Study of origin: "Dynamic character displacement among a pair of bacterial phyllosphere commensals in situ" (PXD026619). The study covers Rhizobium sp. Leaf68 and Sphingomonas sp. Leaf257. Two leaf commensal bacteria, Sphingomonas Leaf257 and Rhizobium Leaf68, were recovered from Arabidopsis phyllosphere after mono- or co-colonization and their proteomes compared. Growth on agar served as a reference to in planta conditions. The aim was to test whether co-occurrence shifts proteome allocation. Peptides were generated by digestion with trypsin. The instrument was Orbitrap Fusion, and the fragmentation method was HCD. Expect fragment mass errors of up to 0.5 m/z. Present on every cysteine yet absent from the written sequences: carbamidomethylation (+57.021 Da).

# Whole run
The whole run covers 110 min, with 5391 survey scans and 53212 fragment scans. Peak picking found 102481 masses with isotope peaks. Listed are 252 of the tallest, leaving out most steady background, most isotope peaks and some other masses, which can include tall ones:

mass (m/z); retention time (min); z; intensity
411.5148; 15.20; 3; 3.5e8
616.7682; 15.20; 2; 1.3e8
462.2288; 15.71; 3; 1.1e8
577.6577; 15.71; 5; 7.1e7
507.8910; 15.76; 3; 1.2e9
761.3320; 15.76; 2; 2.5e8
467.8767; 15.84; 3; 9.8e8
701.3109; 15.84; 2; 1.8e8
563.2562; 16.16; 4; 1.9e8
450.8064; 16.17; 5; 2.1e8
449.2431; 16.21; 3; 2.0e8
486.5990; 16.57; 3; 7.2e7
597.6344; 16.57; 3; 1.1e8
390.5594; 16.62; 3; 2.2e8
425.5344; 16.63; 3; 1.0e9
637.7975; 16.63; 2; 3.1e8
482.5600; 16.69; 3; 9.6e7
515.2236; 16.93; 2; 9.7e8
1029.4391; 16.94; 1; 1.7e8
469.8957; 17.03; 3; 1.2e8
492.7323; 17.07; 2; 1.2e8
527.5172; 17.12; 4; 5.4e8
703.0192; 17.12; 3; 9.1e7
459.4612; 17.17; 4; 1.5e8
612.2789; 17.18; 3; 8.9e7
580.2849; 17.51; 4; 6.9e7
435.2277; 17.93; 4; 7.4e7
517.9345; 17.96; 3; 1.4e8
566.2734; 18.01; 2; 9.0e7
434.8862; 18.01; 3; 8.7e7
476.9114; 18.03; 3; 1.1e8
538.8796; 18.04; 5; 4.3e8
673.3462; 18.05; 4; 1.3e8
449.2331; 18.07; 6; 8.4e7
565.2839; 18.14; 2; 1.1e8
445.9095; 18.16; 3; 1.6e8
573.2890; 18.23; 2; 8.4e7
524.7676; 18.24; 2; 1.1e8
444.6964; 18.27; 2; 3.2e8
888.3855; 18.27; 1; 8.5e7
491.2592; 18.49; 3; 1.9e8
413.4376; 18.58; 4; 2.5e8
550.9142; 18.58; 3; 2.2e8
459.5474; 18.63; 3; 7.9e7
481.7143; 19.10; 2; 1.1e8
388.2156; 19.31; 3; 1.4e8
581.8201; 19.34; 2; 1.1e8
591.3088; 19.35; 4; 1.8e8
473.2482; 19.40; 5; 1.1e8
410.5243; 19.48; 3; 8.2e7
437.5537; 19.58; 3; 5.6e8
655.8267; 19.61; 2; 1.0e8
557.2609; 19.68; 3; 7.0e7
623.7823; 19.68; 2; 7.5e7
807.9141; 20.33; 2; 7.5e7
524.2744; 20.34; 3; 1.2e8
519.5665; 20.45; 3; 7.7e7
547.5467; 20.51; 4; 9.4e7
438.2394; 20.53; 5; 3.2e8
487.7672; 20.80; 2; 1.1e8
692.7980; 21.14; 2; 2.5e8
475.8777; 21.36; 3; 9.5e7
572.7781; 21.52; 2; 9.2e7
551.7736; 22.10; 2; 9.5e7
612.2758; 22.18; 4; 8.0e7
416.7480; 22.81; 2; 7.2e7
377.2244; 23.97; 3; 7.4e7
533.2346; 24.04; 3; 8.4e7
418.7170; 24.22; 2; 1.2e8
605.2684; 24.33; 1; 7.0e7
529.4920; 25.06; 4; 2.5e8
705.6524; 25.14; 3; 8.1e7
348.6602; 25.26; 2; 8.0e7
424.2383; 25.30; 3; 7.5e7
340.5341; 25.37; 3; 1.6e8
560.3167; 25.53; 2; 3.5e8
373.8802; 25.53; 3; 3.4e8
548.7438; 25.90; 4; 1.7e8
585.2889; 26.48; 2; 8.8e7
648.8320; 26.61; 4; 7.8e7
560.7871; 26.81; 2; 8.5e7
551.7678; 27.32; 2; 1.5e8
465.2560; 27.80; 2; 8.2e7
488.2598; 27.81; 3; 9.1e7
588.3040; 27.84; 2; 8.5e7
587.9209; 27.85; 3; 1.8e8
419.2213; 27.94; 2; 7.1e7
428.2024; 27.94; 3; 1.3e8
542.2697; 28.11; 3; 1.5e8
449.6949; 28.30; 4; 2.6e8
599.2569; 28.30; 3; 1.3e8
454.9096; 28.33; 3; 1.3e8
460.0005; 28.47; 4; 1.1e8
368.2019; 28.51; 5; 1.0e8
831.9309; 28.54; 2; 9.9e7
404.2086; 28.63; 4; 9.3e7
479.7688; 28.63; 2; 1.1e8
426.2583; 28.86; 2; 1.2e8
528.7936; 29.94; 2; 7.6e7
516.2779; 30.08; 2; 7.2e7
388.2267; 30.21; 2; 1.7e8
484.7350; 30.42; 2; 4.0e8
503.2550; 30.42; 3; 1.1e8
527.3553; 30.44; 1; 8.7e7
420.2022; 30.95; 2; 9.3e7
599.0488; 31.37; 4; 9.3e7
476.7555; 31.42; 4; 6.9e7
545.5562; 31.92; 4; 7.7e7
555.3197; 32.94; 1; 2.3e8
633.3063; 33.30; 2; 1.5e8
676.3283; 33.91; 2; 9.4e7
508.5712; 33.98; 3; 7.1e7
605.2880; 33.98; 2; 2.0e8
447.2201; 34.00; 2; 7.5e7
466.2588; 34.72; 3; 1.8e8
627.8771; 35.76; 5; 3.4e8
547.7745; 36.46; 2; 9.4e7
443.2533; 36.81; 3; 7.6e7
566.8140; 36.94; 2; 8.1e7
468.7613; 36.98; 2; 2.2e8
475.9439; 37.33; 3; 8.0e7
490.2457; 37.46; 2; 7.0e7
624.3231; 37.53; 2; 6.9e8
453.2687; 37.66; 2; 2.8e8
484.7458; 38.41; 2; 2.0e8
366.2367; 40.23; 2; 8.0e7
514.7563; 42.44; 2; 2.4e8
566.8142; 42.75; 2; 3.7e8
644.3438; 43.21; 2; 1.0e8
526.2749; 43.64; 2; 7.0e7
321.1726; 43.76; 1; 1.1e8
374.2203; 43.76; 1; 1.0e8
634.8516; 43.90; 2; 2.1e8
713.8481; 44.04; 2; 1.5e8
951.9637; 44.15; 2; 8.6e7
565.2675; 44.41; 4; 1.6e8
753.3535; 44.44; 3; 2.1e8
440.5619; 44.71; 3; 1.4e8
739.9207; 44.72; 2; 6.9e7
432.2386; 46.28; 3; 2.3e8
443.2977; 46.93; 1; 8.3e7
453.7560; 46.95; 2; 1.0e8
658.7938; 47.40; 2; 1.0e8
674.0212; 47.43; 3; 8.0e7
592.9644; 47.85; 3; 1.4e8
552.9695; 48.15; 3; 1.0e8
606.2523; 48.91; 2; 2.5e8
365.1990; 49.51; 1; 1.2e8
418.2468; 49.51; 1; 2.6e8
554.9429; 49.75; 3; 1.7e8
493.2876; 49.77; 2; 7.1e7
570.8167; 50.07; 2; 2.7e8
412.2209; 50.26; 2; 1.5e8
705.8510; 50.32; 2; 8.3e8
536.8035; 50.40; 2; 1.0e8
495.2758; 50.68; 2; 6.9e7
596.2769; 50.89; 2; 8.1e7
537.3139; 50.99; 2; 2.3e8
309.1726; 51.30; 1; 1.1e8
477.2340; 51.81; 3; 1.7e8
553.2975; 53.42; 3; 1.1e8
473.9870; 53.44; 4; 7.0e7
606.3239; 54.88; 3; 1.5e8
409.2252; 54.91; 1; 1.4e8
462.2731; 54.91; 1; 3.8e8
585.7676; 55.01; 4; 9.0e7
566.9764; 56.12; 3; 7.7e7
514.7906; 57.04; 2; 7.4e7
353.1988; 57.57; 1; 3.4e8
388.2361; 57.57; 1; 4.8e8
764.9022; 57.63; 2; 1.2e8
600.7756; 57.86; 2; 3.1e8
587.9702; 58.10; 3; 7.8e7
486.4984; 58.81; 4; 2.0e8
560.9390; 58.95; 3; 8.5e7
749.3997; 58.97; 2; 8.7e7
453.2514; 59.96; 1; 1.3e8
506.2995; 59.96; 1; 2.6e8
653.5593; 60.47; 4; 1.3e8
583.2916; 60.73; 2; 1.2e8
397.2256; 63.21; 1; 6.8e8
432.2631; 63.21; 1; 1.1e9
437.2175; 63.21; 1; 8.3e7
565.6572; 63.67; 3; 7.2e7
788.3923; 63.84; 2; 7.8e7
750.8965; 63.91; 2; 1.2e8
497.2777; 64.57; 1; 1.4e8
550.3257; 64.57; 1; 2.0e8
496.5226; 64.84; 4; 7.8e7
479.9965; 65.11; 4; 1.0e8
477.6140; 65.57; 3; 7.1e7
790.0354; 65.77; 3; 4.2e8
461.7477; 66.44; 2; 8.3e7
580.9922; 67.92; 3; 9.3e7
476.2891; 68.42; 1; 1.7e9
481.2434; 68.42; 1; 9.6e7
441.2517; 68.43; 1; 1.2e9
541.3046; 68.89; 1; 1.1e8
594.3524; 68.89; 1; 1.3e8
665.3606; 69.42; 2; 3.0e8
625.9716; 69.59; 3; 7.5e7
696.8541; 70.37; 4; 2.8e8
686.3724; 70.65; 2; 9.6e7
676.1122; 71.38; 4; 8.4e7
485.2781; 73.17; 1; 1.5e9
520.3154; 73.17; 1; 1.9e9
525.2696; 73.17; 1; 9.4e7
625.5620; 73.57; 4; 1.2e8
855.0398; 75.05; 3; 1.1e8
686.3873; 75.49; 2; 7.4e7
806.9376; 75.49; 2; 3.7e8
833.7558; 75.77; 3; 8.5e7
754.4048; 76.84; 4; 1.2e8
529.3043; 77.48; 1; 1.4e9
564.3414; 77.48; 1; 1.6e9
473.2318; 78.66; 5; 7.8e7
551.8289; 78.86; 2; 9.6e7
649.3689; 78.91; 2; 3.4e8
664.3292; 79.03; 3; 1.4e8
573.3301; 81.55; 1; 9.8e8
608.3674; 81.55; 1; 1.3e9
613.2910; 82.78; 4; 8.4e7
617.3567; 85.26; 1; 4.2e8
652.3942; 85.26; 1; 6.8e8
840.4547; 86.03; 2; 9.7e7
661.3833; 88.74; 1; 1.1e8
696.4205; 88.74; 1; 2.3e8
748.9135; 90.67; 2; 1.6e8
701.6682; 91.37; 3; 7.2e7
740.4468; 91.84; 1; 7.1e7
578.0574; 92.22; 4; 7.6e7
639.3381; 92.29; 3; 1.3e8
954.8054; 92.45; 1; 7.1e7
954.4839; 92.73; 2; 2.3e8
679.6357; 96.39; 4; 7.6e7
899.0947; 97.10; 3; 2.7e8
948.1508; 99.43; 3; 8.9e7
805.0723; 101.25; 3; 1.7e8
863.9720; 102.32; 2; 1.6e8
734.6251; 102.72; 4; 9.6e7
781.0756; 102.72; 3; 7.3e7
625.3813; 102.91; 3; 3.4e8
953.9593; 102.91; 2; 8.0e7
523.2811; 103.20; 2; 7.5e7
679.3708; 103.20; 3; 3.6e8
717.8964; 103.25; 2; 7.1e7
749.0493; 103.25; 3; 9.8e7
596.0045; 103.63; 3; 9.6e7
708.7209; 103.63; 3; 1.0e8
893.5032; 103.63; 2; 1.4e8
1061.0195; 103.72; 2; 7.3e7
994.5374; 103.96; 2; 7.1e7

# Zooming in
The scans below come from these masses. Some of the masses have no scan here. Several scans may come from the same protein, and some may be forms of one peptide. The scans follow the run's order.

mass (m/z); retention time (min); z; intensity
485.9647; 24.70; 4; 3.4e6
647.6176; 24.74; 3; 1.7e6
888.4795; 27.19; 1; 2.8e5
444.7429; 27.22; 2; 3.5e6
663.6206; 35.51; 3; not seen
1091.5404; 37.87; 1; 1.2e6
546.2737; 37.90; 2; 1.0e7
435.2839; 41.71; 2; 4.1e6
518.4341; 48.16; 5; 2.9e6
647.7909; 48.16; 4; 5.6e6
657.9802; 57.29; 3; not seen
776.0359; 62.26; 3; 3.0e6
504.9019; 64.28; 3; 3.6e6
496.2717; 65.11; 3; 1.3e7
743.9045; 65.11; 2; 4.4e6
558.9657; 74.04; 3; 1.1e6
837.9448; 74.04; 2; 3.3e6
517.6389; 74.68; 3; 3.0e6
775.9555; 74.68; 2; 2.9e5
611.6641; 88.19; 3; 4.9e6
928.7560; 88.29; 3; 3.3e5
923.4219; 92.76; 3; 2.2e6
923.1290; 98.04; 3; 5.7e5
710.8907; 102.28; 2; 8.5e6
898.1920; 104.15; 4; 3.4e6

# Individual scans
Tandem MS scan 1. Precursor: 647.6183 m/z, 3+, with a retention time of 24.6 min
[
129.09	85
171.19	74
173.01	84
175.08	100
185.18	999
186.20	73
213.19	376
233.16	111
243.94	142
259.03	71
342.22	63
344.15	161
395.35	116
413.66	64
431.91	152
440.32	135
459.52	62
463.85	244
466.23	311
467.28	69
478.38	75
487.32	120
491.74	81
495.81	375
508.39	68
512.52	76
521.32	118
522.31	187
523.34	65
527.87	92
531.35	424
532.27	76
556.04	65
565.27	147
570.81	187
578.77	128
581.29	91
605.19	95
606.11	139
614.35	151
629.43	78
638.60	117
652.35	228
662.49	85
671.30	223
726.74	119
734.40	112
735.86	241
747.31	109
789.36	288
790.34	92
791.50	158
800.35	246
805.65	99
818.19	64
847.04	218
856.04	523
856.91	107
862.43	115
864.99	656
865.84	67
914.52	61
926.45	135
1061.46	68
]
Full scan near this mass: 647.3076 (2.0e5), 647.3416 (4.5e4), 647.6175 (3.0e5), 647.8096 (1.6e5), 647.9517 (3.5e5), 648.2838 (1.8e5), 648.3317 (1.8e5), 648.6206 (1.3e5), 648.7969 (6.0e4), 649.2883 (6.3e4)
Peak identities: 185.18 (a2), 864.99 (y15^2), 213.19 (b2), 466.23 (y4), 789.36 (y7), 800.35 (y14^2), 463.85 (y8^2), 735.86 (y13^2), 652.35 (y6), 671.30 (y12^2), 791.50 (y14-H2O^2), 614.35 (y11^2), 926.45 (y8), 578.77 (y10^2), 521.32 (y9^2), 395.35 (y7^2), 175.08 (y1), 790.34 (y7+i), 581.29 (y5), 662.49 (y12-H2O^2), 467.28 (y4+i), 508.39 (b9^2), 342.22 (b3), 914.52 (y16^2)
Match: LVEEENADDHHADSFGR
P(correct): 99%
Source protein: glycine dehydrogenase (aminomethyl-transferring) (gcvPB, A0A7Y7UQV4, Sphingomonas sanguinis)

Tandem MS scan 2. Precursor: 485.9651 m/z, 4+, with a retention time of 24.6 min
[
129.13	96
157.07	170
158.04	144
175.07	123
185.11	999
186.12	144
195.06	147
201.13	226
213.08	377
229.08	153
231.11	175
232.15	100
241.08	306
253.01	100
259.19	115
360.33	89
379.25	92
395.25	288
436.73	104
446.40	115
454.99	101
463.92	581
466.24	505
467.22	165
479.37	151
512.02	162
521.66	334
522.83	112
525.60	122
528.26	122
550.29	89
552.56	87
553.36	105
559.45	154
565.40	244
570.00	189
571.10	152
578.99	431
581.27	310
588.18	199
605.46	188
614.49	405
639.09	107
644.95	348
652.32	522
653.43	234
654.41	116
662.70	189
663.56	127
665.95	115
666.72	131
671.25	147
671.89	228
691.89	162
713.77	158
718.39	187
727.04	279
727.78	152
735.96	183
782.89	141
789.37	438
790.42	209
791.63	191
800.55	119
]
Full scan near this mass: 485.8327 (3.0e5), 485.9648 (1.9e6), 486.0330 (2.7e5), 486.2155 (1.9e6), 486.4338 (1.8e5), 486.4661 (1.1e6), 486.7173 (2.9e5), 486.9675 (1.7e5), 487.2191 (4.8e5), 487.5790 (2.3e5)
Same neutral mass as scan 1, at another charge and at about the same time. Shared peaks include scan 1's y6, y7, y8^2, y10^2, y11^2, y12^2, y13^2 and y14^2.
Peak identities: 185.11 (a2), 463.92 (y8^2), 652.32 (y6), 466.24 (y4), 789.37 (y7), 578.99 (y10^2), 614.49 (y11^2), 213.08 (b2), 521.66 (y9^2 or b14^3), 581.27 (y5), 653.43 (y6+i), 790.42 (y7+i), 735.96 (y13^2), 157.07 (y1-H2O), 467.22 (y4+i), 671.25 (y12^2), 175.07 (y1), 800.55 (y14^2), 232.15 (y2), 379.25 (y3)
Match: LVEEENADDHHADSFGR
P(correct): 99%
Source protein: glycine dehydrogenase (aminomethyl-transferring) (gcvPB, A0A7Y7UQV4, Sphingomonas sanguinis)

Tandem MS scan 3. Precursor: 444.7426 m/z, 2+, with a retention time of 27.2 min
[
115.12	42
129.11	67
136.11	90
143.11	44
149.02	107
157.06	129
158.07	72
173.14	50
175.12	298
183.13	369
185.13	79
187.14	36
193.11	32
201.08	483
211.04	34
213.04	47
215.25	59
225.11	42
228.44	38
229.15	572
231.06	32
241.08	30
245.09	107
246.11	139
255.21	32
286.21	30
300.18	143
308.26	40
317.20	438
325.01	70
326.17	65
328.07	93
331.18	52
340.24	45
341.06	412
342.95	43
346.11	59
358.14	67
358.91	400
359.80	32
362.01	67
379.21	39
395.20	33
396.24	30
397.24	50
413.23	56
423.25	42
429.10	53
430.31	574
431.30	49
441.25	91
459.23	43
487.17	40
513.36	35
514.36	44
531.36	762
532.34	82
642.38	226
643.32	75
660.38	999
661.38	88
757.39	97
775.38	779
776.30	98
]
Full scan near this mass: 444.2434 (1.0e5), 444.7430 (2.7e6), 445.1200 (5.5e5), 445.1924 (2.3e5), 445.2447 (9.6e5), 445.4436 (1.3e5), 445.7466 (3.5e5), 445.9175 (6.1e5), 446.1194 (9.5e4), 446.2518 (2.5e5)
Peak identities: 660.38 (y6), 775.38 (y7), 531.36 (y5), 430.31 (y4), 229.15 (b2), 201.08 (a2), 317.20 (y3), 175.12 (y1), 642.38 (y6-H2O), 300.18 (y3-NH3), 246.11 (y2), 157.06 (y1-H2O), 776.30 (y7+i), 757.39 (y7-H2O), 441.25 (b4-H2O), 661.38 (y6+i), 532.34 (y5+i), 358.14 (b3), 413.23 (y4-NH3), 340.24 (b3-H2O), 514.36 (y5-NH3), 459.23 (b4), 513.36 (y5-H2O), 211.04 (b2-H2O)
Match: LDETLAAR
P(correct): 99%
Source protein: glycine dehydrogenase (aminomethyl-transferring) (gcvPB, A0A7Y7UQV4, Sphingomonas sanguinis)

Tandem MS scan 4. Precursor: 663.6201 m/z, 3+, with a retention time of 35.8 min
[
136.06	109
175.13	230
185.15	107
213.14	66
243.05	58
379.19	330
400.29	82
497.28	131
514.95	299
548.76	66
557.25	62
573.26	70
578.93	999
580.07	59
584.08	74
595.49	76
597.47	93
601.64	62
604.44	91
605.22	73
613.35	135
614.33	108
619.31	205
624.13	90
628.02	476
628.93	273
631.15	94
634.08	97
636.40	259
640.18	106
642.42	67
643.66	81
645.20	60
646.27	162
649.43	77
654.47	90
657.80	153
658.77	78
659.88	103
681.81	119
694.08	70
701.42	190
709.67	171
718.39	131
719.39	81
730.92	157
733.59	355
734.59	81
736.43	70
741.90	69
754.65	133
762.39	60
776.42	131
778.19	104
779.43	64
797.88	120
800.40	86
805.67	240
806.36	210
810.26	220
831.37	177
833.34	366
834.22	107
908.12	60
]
Peak identities: nothing assigned
Match: unidentified

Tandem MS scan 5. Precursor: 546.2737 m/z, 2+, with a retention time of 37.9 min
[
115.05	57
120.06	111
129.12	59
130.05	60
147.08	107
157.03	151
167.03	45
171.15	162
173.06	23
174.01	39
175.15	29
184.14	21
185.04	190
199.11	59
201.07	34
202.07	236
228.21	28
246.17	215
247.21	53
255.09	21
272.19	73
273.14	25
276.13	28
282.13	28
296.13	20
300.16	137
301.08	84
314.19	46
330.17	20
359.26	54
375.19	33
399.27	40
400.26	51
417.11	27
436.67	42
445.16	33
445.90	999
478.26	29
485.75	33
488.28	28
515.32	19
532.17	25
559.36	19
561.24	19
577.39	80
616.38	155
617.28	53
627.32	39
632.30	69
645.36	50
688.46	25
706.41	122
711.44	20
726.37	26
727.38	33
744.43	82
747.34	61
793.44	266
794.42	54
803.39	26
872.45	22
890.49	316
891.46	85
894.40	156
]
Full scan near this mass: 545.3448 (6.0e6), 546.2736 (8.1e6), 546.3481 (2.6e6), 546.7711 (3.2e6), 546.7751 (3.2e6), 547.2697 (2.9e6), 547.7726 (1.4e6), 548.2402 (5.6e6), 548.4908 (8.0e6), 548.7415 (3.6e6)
Peak identities: 445.90 (y8^2), 890.49 (y8), 793.44 (y7), 202.07 (b2), 246.17 (y2), 185.04 (b2-NH3), 706.41 (y6), 147.08 (y1), 891.46 (y8+i), 577.39 (y5), 130.05 (y1-NH3), 129.12 (y1-H2O), 359.26 (y3), 794.42 (y7+i), 174.01 (a2), 228.21 (y2-H2O), 282.13 (b3-NH3), 688.46 (y6-H2O), 872.45 (y8-H2O), 184.14 (b2-H2O), 515.32 (b5), 559.36 (y5-H2O)
Match: SNPSEMSLVK
P(correct): 99%
Source protein: Tryptophan--tRNA ligase (trpS, A0A147J4M3, Sphingomonas sanguinis)

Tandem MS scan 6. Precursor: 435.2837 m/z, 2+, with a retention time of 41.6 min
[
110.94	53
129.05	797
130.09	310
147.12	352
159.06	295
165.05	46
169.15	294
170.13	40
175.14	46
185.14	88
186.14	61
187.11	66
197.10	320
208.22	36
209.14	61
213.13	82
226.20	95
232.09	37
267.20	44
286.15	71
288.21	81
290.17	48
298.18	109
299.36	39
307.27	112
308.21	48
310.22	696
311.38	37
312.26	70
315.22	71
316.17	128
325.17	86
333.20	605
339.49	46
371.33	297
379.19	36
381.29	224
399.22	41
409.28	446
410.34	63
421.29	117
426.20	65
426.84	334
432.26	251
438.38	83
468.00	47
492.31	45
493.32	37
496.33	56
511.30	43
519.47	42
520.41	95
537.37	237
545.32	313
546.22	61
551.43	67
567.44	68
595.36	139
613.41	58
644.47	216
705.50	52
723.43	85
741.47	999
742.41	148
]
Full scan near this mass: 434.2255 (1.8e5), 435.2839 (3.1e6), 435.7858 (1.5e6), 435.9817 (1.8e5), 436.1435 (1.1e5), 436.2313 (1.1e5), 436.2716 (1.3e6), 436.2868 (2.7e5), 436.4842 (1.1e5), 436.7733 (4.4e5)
Peak identities: 741.47 (y6), 129.05 (y1-H2O), 333.20 (y2), 147.12 (y1), 545.32 (y4), 371.33 (y6^2), 159.06 (imm. W), 432.26 (y3), 537.37 (b5), 644.47 (y5), 742.41 (y6+i), 316.17 (y2-NH3), 421.29 (b4-NH3), 307.27 (b3-H2O), 226.20 (b2), 520.41 (b5-NH3), 325.17 (b3), 723.43 (b6), 438.38 (b4), 315.22 (y2-H2O), 546.22 (y4+i), 209.14 (b2-NH3), 705.50 (b6-H2O), 208.22 (b2-H2O)
Match: KPVLVWK
P(correct): 99%
Source protein: glycine dehydrogenase (aminomethyl-transferring) (gcvPB, A0A7Y7UQV4, Sphingomonas sanguinis)

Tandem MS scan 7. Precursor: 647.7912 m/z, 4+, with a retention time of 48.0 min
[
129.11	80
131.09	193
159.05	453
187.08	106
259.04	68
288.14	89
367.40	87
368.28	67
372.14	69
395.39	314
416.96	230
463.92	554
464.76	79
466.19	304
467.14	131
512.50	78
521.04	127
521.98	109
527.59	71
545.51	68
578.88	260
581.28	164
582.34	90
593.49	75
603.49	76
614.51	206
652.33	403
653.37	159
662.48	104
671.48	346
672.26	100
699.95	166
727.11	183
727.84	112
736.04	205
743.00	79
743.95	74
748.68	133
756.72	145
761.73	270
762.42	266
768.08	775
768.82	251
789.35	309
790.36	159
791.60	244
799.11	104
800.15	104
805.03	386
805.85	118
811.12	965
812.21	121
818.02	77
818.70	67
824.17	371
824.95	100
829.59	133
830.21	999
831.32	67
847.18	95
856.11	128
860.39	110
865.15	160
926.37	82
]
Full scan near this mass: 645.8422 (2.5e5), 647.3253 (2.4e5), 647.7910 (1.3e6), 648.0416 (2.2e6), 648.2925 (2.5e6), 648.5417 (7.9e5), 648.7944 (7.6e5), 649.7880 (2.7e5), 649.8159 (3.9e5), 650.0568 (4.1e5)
Compared with scan 1, this peptide measures about 647.30 Da heavier. Recurring here: scan 1's y7^2, y8, y8^2, y10^2, y11^2, y12^2, y13^2 and y15^2. Shifted by that mass: scan 1's b2 to 860.39 (b8 here).
Peak identities: 811.12 (y21^3), 768.08 (y20^3), 463.92 (y8^2), 159.05 (b2), 652.33 (y6), 671.48 (y12^2), 395.39 (y7^2), 789.35 (y7), 466.19 (y4), 578.88 (y10^2), 614.51 (y11^2), 736.04 (y13^2), 131.09 (a2), 699.95 (y18^3), 581.28 (y5), 865.15 (y15^2), 653.37 (y6+i), 790.36 (y7+i), 467.14 (y4+i), 860.39 (b8), 288.14 (b3), 926.37 (y8)
Match: TGEGFRLVEEENADDHHADSFGR
P(correct): 99%
Source protein: glycine dehydrogenase (aminomethyl-transferring) (gcvPB, A0A7Y7UQV4, Sphingomonas sanguinis)

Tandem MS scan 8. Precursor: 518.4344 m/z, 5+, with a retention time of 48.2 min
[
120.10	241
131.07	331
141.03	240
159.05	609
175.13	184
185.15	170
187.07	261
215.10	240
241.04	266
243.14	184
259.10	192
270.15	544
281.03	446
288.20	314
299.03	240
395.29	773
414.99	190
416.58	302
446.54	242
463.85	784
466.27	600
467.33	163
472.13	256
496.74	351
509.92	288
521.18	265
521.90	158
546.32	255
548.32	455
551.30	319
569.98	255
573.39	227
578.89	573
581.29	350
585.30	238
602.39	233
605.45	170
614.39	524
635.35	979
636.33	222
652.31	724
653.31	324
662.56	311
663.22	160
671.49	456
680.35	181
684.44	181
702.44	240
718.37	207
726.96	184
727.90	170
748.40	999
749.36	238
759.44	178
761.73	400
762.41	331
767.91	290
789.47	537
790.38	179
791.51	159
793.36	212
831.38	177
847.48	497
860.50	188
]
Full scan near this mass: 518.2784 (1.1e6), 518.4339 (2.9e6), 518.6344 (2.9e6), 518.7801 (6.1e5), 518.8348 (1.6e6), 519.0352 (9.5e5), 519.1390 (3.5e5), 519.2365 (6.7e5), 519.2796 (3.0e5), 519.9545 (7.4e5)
The same neutral mass as scan 7, at another charge and at about the same time. The peaks in common include that scan's y6, y7, y7^2, y8^2, y10^2, y11^2, y12^2 and y20^3.
Peak identities: 463.85 (y8^2), 395.29 (y7^2), 652.31 (y6), 159.05 (b2), 466.27 (y4), 578.89 (y10^2), 270.15 (b3-H2O), 789.47 (y7), 614.39 (y11^2), 671.49 (y12^2), 581.29 (y5), 131.07 (a2), 653.31 (y6+i), 288.20 (b3), 767.91 (y20^3), 120.10 (imm. F), 141.03 (b2-H2O), 215.10 (y2-NH3), 860.50 (b8), 175.13 (y1), 790.38 (y7+i), 467.33 (y4+i)
Match: TGEGFRLVEEENADDHHADSFGR
P(correct): 99%
Source protein: glycine dehydrogenase (aminomethyl-transferring) (gcvPB, A0A7Y7UQV4, Sphingomonas sanguinis)

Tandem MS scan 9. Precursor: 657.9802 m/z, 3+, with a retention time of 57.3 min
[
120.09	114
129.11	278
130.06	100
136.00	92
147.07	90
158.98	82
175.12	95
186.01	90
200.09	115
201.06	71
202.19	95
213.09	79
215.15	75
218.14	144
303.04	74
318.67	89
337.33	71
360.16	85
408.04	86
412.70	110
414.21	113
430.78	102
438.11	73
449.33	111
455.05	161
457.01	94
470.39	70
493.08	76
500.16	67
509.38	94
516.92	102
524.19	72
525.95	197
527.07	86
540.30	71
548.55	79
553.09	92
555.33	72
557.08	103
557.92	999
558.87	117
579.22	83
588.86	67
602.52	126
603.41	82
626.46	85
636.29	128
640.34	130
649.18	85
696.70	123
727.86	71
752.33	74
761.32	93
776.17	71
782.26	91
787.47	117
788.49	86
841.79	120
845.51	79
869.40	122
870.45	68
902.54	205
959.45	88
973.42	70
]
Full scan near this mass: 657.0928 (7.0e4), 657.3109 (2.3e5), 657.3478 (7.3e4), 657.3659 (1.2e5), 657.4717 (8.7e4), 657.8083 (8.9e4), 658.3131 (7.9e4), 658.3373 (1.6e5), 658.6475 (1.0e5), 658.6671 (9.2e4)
Peak identities: nothing assigned
Match: unassigned

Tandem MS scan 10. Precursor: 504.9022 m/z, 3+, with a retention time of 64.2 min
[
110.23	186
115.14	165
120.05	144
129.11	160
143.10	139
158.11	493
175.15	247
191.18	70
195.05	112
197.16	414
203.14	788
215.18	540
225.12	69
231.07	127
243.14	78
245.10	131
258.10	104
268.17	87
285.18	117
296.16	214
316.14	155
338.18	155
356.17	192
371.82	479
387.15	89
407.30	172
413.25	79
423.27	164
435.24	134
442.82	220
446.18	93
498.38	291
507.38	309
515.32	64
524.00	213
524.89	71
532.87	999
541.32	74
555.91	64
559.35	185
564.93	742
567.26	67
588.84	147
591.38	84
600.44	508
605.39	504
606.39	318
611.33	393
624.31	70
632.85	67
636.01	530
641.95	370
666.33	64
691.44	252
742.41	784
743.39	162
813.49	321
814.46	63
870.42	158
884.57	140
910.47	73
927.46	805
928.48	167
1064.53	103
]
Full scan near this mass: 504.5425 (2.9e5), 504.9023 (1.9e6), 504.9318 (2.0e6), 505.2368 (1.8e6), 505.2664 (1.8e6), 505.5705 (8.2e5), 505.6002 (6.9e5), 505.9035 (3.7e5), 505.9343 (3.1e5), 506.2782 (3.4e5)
Peak identities: 532.87 (y9^2), 927.46 (y8), 203.14 (a2), 742.41 (y6), 371.82 (y6^2), 611.33 (y5), 641.95 (y11^2), 691.44 (y12^2), 175.15 (y1), 442.82 (b8-H2O^2), 524.00 (y9-H2O^2), 110.23 (imm. H), 928.48 (y8+i), 423.27 (y3), 743.39 (y6+i), 870.42 (y7), 120.05 (imm. F), 231.07 (b2), 258.10 (y2-H2O), 1064.53 (y9), 910.47 (y8-NH3), 225.12 (b4^2), 632.85 (y11-H2O^2)
Match: MVAFHGQMGMFTR
P(correct): 99%
Source protein: glycine dehydrogenase (aminomethyl-transferring) (gcvPB, A0A7Y7UQV4, Sphingomonas sanguinis)

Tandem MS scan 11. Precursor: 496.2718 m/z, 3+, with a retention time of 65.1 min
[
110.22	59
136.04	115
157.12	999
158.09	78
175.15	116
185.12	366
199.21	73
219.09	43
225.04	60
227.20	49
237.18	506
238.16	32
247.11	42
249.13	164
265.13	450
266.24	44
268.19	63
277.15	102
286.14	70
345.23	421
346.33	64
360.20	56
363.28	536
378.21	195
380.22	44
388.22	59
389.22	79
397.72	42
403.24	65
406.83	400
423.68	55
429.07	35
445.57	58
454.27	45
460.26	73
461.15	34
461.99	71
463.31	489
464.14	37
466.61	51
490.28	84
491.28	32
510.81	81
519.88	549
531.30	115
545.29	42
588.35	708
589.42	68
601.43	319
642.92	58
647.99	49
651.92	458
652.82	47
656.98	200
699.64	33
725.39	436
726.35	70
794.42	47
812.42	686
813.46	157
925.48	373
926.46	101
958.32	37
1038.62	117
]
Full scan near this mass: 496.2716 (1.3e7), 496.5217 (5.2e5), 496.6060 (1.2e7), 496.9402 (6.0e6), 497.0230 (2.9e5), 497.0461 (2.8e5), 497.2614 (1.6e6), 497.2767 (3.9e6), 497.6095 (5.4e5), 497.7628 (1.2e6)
Peak identities: 157.12 (a2 or y1-H2O), 588.35 (y6), 812.42 (y8), 519.88 (y10^2), 363.28 (y7^2), 463.31 (y9^2), 651.92 (y12^2), 725.39 (y7), 345.23 (y3), 406.83 (y8^2), 925.48 (y9), 185.12 (b2), 601.43 (y11^2), 656.98 (b13^2), 813.46 (y8+i), 1038.62 (y10), 175.15 (y1), 136.04 (imm. Y), 531.30 (y5), 926.46 (y9+i), 490.28 (p-H2O^3), 510.81 (y10-H2O^2), 460.26 (y4), 286.14 (b3), 726.35 (y7+i), 589.42 (y6+i), 268.19 (b3-H2O), 110.22 (imm. H), 794.42 (y8-H2O), 454.27 (y9-H2O^2), 397.72 (y8-H2O^2)
Match: ALTYILSHGADGLR
P(correct): 99%
Source protein: glycine dehydrogenase (aminomethyl-transferring) (gcvPB, A0A7Y7UQV4, Sphingomonas sanguinis)

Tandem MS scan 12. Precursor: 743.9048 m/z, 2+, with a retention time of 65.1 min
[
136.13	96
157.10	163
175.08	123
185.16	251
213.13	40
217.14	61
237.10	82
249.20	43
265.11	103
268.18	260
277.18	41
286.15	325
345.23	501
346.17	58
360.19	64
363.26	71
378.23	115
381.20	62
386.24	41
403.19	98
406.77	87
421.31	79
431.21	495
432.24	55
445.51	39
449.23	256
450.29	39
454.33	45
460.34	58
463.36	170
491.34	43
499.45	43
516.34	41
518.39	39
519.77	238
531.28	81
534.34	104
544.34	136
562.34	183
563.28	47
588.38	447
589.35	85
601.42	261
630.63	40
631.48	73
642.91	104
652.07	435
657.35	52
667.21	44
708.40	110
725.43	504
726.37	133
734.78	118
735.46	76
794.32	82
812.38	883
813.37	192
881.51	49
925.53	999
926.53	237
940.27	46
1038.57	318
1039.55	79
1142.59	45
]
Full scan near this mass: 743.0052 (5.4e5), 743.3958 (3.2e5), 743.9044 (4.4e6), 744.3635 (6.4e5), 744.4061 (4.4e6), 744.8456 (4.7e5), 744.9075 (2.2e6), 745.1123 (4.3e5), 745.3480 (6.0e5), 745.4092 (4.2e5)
Same neutral mass as scan 11, in a different charge state and at about the same time. Shared peaks include that scan's y8, y8^2, y9, y9^2, y10, y10^2, y11^2 and y12^2.
Peak identities: 925.53 (y9), 812.38 (y8), 725.43 (y7), 345.23 (y3), 431.21 (b4-H2O), 588.38 (y6), 652.07 (y12^2), 286.15 (b3), 1038.57 (y10), 601.42 (y11^2), 268.18 (b3-H2O), 449.23 (b4), 185.16 (b2), 519.77 (y10^2), 926.53 (y9+i), 813.37 (y8+i), 562.34 (b5), 463.36 (y9^2), 157.10 (a2 or y1-H2O), 544.34 (b5-H2O), 726.37 (y7+i), 175.08 (y1), 734.78 (p-H2O^2), 708.40 (y7-NH3 or y13^2), 642.91 (y12-H2O^2), 534.34 (a5), 136.13 (imm. Y), 406.77 (y8^2), 589.35 (y6+i), 794.32 (y8-H2O), 531.28 (y5), 1039.55 (y10+i), 421.31 (a4), 363.26 (y7^2), 460.34 (y4), 657.35 (b6-H2O), 881.51 (b8-H2O), 563.28 (b5+i), 1142.59 (b11), 450.29 (b4+i)
Match: ALTYILSHGADGLR
P(correct): 99%
Source protein: glycine dehydrogenase (aminomethyl-transferring) (gcvPB, A0A7Y7UQV4, Sphingomonas sanguinis)

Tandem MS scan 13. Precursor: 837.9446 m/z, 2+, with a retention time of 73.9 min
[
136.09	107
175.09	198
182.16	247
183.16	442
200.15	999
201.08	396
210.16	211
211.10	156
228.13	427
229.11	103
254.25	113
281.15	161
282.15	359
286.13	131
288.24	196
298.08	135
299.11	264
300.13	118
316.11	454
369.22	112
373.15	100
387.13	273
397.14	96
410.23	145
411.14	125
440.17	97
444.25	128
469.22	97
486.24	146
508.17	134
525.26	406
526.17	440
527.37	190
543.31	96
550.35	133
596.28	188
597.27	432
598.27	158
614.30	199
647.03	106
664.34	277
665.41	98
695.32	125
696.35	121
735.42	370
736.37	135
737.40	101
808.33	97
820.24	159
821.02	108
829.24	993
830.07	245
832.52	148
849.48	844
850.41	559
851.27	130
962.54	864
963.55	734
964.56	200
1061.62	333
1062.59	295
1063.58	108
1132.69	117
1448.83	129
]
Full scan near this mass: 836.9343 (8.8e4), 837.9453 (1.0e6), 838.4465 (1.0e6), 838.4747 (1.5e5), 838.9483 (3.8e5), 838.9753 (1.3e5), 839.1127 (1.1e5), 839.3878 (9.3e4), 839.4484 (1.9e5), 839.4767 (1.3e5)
Peak identities: 200.15 (a2), 829.24 (p-H2O^2), 962.54 (y8), 849.48 (y7), 850.41 (y7+i), 526.17 (b5-NH3), 597.27 (b6-NH3), 228.13 (b2), 525.26 (b5-H2O), 735.42 (y6), 282.15 (b3-NH3), 1061.62 (y9), 664.34 (y5), 387.13 (y3), 299.11 (b3), 210.16 (b2-H2O), 614.30 (b6), 175.09 (y1), 288.24 (y2), 527.37 (b5-NH3+i), 596.28 (b6-H2O), 281.15 (b3-H2O), 598.27 (b6-NH3+i), 410.23 (b4-H2O), 736.37 (y6+i), 550.35 (y4), 695.32 (b7-H2O), 1132.69 (y10), 369.22 (y3-H2O), 136.09 (imm. Y), 665.41 (y5+i), 808.33 (b8-H2O), 543.31 (b5)
Match: QVAEDAVLNANYVLR
P(correct): 99%
Source protein: glycine dehydrogenase (aminomethyl-transferring) (gcvPB, A0A7Y7UQV4, Sphingomonas sanguinis)

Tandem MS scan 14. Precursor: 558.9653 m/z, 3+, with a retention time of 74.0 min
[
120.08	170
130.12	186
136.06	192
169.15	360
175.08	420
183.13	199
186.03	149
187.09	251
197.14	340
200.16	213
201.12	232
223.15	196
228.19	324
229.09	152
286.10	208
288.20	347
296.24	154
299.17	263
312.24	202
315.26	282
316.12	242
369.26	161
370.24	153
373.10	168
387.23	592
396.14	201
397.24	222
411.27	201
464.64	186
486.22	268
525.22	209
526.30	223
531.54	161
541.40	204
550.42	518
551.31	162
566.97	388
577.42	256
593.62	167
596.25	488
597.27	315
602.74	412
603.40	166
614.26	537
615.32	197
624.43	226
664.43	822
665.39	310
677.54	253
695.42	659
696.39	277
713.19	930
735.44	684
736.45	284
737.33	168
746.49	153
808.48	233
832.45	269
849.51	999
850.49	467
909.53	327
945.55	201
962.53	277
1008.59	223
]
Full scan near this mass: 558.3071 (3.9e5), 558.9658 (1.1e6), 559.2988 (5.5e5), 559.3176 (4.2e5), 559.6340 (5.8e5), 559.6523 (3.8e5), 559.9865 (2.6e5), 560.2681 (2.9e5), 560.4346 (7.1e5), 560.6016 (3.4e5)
Same neutral mass as scan 13, in a different charge state and at about the same time. The peaks in common include scan 13's y1, y2, y3, y4, y5, y6, y7 and y8.
Peak identities: 849.51 (y7), 713.19 (b7), 664.43 (y5), 735.44 (y6), 387.23 (y3), 614.26 (b6), 550.42 (y4), 596.25 (b6-H2O), 850.49 (y7+i), 175.08 (y1), 566.97 (y10^2), 288.20 (y2), 228.19 (b2), 665.39 (y5+i), 736.45 (y6+i), 962.53 (y8), 832.45 (y7-NH3), 299.17 (b3), 624.43 (y11^2), 200.16 (a2), 525.22 (b5-H2O), 945.55 (y8-NH3), 615.32 (b6+i), 136.06 (imm. Y), 551.31 (y4+i), 531.54 (y9^2), 369.26 (y3-H2O)
Match: QVAEDAVLNANYVLR
P(correct): 99%
Source protein: glycine dehydrogenase (aminomethyl-transferring) (gcvPB, A0A7Y7UQV4, Sphingomonas sanguinis)

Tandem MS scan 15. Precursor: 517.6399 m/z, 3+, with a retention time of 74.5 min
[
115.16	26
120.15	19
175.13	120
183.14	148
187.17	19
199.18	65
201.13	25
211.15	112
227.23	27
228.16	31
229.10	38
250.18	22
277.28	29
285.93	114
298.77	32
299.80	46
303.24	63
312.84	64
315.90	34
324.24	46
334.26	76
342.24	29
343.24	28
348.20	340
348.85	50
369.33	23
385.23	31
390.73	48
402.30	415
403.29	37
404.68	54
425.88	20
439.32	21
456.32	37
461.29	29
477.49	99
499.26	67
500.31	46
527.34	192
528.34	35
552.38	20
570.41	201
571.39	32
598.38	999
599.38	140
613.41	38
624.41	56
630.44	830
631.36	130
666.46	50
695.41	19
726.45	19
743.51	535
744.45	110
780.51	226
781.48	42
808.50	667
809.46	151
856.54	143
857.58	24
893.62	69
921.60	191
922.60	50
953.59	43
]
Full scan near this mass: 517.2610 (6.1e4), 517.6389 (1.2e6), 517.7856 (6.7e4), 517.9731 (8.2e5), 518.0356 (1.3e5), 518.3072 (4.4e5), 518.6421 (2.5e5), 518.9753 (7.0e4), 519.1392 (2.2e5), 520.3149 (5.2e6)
Peak identities: 598.38 (b6), 630.44 (y5), 808.50 (b8), 743.51 (y6), 402.30 (y3), 348.20 (b7^2), 780.51 (a8), 570.41 (a6), 527.34 (b5), 921.60 (b9), 809.46 (b8+i), 856.54 (y7), 599.38 (b6+i), 631.36 (y5+i), 175.13 (y1), 211.15 (b2-NH3), 744.45 (y6+i), 477.49 (y8^2), 303.24 (y2), 404.68 (b8^2), 922.60 (b9+i), 299.80 (b6^2), 953.59 (y8), 613.41 (y5-NH3), 456.32 (b4), 403.29 (y3+i), 528.34 (b5+i), 228.16 (b2), 385.23 (y3-NH3), 461.29 (b9^2), 857.58 (y7+i), 439.32 (b4-NH3), 695.41 (b7)
Match: ARDLAAPLLLDVQR
P(correct): 99%
Source protein: Tryptophan--tRNA ligase (trpS, A0A147J4M3, Sphingomonas sanguinis)

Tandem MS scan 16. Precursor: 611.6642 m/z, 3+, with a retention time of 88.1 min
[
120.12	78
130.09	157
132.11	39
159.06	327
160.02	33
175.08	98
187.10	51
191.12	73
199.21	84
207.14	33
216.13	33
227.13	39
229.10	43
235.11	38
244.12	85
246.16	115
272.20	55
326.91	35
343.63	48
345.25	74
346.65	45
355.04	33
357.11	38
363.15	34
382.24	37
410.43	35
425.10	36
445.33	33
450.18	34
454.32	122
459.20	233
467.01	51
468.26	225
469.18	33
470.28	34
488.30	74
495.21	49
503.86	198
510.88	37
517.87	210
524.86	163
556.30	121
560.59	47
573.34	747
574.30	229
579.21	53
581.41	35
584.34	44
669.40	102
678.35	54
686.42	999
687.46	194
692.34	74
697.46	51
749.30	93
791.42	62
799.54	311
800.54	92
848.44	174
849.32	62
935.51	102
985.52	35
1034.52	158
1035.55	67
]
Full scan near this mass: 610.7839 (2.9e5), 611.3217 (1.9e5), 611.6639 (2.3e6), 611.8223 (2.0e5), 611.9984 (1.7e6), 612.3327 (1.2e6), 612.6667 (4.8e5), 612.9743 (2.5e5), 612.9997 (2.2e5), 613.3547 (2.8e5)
Peak identities: 686.42 (y6), 573.34 (y5), 159.06 (imm. W), 799.54 (y7), 459.20 (y4), 517.87 (b9^2), 503.86 (y13^3), 687.46 (y6+i), 848.44 (b8), 1034.52 (b9), 556.30 (y5-NH3), 246.16 (y2), 669.40 (y6-NH3), 175.08 (y1), 800.54 (y7+i), 345.25 (y3), 1035.55 (b9+i), 849.32 (b8+i), 791.42 (b7), 678.35 (b6), 229.10 (y2-NH3), 985.52 (y8)
Match: VPQHSELGWLLNNVAR
P(correct): 99%
Source protein: Tryptophan--tRNA ligase (trpS, A0A147J4M3, Sphingomonas sanguinis)

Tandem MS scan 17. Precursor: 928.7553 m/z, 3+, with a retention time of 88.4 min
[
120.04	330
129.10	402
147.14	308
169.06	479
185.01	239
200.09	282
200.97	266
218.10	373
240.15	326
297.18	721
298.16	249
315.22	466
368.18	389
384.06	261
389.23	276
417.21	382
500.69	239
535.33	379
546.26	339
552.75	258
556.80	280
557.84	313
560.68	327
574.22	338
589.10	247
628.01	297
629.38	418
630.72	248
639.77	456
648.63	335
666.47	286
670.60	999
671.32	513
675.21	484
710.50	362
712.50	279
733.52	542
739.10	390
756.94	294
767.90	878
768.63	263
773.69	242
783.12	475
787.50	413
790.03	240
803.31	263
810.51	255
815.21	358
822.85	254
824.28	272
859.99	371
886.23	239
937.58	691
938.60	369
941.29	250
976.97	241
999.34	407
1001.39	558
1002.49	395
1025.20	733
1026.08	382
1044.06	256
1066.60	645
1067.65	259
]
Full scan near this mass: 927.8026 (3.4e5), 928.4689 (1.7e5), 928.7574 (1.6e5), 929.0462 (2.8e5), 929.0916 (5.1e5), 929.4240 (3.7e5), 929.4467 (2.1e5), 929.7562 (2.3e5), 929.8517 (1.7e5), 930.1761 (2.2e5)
Peak identities: 767.90 (b14^2), 937.58 (y9), 1066.60 (y10), 733.52 (y7), 999.34 (b9), 129.10 (y1-H2O), 218.10 (y2), 859.99 (b16^2), 938.60 (y9+i), 815.21 (b7), 120.04 (imm. F), 147.14 (y1), 200.09 (y2-H2O), 824.28 (b15^2), 384.06 (b4-H2O), 1067.65 (y10+i), 886.23 (b8), 500.69 (b9^2)
Match: SGPCM(ox)HEAIFSDEGLAEGFSTIDVAK
P(correct): 99%
Source protein: glycine dehydrogenase (aminomethyl-transferring) (gcvPB, A0A7Y7UQV4, Sphingomonas sanguinis)

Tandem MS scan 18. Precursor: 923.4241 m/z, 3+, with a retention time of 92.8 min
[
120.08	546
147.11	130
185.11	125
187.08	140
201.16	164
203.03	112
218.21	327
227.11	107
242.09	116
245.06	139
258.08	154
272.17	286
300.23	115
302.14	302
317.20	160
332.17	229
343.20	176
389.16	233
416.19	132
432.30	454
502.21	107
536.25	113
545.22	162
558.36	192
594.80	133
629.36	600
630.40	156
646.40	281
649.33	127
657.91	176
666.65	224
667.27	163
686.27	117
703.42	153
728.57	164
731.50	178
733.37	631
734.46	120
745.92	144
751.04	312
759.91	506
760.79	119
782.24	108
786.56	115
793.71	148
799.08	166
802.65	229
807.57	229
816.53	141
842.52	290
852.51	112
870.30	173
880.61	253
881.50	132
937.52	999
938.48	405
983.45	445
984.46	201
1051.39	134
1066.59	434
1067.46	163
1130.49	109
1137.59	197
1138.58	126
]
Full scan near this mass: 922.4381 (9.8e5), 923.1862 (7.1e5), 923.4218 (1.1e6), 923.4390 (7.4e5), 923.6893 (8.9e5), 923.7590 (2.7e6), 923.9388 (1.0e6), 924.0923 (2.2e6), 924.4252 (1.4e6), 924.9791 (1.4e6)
Compared with scan 17, the neutral mass is about 15.99 Da lighter. Recurring here: scan 17's y1, y2, y7, y9 and y10. Shifted by that mass, divided by the ion's charge: scan 17's b8 to 870.30, b9 to 983.45, b14^2 to 759.91, b15^2 to 816.53.
Peak identities: 937.52 (y9), 733.37 (y7), 629.36 (y6-NH3), 120.08 (imm. F), 759.91 (b14^2), 432.30 (y4), 983.45 (b9), 1066.59 (y10), 938.48 (y9+i), 218.21 (y2), 751.04 (b14-H2O^2), 646.40 (y6), 880.61 (y8), 807.57 (b15-H2O^2), 984.46 (b9+i), 1137.59 (y11), 731.50 (b13^2), 870.30 (b8), 201.16 (y2-NH3), 1067.46 (y10+i), 545.22 (y5), 317.20 (y3), 630.40 (y6-NH3+i), 816.53 (b15^2), 881.50 (y8+i), 147.11 (y1), 1138.58 (y11+i), 734.46 (y7+i), 242.09 (b3), 300.23 (y3-NH3), 1130.49 (b10)
Match: SGPCMHEAIFSDEGLAEGFSTIDVAK
P(correct): 99%
Source protein: glycine dehydrogenase (aminomethyl-transferring) (gcvPB, A0A7Y7UQV4, Sphingomonas sanguinis)

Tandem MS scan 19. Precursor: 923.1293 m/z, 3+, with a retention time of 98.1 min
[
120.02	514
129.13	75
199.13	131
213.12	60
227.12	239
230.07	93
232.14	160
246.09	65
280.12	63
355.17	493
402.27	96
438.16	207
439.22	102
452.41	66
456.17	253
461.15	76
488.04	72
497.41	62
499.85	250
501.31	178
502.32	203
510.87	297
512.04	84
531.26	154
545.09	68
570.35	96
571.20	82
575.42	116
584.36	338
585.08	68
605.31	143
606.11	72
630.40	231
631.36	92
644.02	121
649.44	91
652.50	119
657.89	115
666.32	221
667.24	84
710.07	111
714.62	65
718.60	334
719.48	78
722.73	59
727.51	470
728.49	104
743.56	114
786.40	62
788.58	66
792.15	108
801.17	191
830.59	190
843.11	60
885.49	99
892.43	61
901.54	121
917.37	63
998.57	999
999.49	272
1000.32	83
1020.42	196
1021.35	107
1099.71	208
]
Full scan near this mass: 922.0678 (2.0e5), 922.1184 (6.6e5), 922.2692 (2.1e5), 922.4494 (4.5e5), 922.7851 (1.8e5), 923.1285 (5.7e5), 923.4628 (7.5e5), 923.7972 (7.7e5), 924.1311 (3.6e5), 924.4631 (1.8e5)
Peak identities: nothing assigned
Match: unidentified

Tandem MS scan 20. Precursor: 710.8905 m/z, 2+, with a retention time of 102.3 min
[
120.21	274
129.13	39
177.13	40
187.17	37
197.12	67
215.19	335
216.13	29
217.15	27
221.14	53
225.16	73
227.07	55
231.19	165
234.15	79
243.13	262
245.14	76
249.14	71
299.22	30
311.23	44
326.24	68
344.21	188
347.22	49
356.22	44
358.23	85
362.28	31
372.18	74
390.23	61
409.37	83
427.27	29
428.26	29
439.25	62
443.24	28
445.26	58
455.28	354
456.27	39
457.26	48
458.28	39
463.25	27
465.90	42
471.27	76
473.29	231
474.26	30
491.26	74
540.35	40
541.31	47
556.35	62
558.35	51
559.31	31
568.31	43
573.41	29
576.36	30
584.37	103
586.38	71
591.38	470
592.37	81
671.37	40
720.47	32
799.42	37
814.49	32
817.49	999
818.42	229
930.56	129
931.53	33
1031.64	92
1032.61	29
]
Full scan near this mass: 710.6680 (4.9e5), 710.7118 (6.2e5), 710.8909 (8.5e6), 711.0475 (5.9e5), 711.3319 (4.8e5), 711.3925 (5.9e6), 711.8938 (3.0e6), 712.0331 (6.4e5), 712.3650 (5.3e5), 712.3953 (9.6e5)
Peak identities: 817.49 (y7), 591.38 (y5), 215.19 (a2), 120.21 (imm. F), 243.13 (b2), 473.29 (b4-H2O), 818.42 (y7+i), 930.56 (y8), 1031.64 (y9), 409.37 (y7^2), 592.37 (y5+i), 234.15 (y2), 372.18 (b3-H2O), 491.26 (b4), 225.16 (b2-H2O), 586.38 (b5-H2O), 390.23 (b3), 347.22 (y3), 465.90 (y8^2), 129.13 (y1-H2O), 799.42 (y7-H2O), 931.53 (y8+i), 720.47 (y6), 362.28 (a3), 576.36 (a5), 573.41 (y5-H2O), 1032.61 (y9+i), 463.25 (a4)
Match: ELFTLPEPFISK
P(correct): 99%
Source protein: Tryptophan--tRNA ligase (trpS, A0A147J4M3, Sphingomonas sanguinis)

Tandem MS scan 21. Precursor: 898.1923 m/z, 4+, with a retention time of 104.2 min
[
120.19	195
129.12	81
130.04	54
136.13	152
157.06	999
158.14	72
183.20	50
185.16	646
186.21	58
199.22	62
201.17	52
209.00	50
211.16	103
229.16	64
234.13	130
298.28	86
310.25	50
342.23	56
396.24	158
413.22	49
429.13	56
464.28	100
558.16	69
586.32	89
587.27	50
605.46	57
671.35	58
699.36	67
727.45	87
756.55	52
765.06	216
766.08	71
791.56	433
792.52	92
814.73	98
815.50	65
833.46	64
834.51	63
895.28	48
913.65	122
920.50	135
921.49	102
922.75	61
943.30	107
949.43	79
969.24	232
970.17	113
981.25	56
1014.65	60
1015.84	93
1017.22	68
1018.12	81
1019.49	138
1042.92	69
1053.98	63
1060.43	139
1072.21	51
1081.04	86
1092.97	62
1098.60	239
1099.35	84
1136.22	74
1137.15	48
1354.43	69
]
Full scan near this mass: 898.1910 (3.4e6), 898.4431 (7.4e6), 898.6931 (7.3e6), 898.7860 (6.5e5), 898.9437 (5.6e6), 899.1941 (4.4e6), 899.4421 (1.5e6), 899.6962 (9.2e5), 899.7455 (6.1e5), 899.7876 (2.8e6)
Peak identities: 157.06 (a2), 185.16 (b2), 791.56 (y7), 1098.60 (y29^3), 969.24 (y18^2), 765.06 (y14^2), 120.19 (imm. F), 396.24 (y7^2 or b4-NH3), 136.13 (imm. Y), 1019.49 (y9), 920.50 (y8), 234.13 (y2), 464.28 (y4), 814.73 (y15^2), 792.52 (y7+i), 298.28 (b3), 129.12 (y1-H2O), 1354.43 (y24^2), 413.22 (b4)
Match: ALIDEGFHPMTMYFPLVVHGAMLVEPTETESK
P(correct): 90%
Source protein: glycine dehydrogenase (aminomethyl-transferring) (gcvPB, A0A7Y7UQV4, Sphingomonas sanguinis)

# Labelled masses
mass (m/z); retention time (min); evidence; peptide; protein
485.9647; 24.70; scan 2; LVEEENADDHHADSFGR; gcvPB
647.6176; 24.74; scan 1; LVEEENADDHHADSFGR; gcvPB
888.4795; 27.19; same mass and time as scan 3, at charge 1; LDETLAAR; gcvPB
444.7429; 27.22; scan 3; LDETLAAR; gcvPB
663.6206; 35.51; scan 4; not assigned; -
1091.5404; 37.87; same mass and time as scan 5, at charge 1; SNPSEMSLVK; trpS
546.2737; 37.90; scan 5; SNPSEMSLVK; trpS
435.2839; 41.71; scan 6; KPVLVWK; gcvPB
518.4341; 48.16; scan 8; TGEGFRLVEEENADDHHADSFGR; gcvPB
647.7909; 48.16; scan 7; TGEGFRLVEEENADDHHADSFGR; gcvPB
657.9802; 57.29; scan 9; not assigned; -
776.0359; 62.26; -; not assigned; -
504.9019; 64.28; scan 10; MVAFHGQMGMFTR; gcvPB
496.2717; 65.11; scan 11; ALTYILSHGADGLR; gcvPB
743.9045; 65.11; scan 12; ALTYILSHGADGLR; gcvPB
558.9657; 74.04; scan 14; QVAEDAVLNANYVLR; gcvPB
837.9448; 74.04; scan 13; QVAEDAVLNANYVLR; gcvPB
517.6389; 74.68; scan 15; ARDLAAPLLLDVQR; trpS
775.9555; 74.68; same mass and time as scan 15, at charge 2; ARDLAAPLLLDVQR; trpS
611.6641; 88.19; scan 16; VPQHSELGWLLNNVAR; trpS
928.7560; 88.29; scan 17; SGPCM(ox)HEAIFSDEGLAEGFSTIDVAK; gcvPB
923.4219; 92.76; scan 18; SGPCMHEAIFSDEGLAEGFSTIDVAK; gcvPB
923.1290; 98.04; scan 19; not assigned; -
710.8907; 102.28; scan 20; ELFTLPEPFISK; trpS
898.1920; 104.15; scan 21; ALIDEGFHPMTMYFPLVVHGAMLVEPTETESK; gcvPB

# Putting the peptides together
- Scans 1, 2, 3, 6, 7, 8, 10, 11, 12, 13, 14, 17, 18 and 21: 9 peptides of glycine dehydrogenase (aminomethyl-transferring) (gcvPB, A0A7Y7UQV4, Sphingomonas sanguinis). These scans cover residues 330-394, 407-464 and 500-514 of its 518 residues.
- Scans 5, 15, 16 and 20: 4 peptides of Tryptophan--tRNA ligase (trpS, A0A147J4M3, Sphingomonas sanguinis). These scans cover residues 87-102, 173-184, 202-211 and 316-329 of its 335 residues.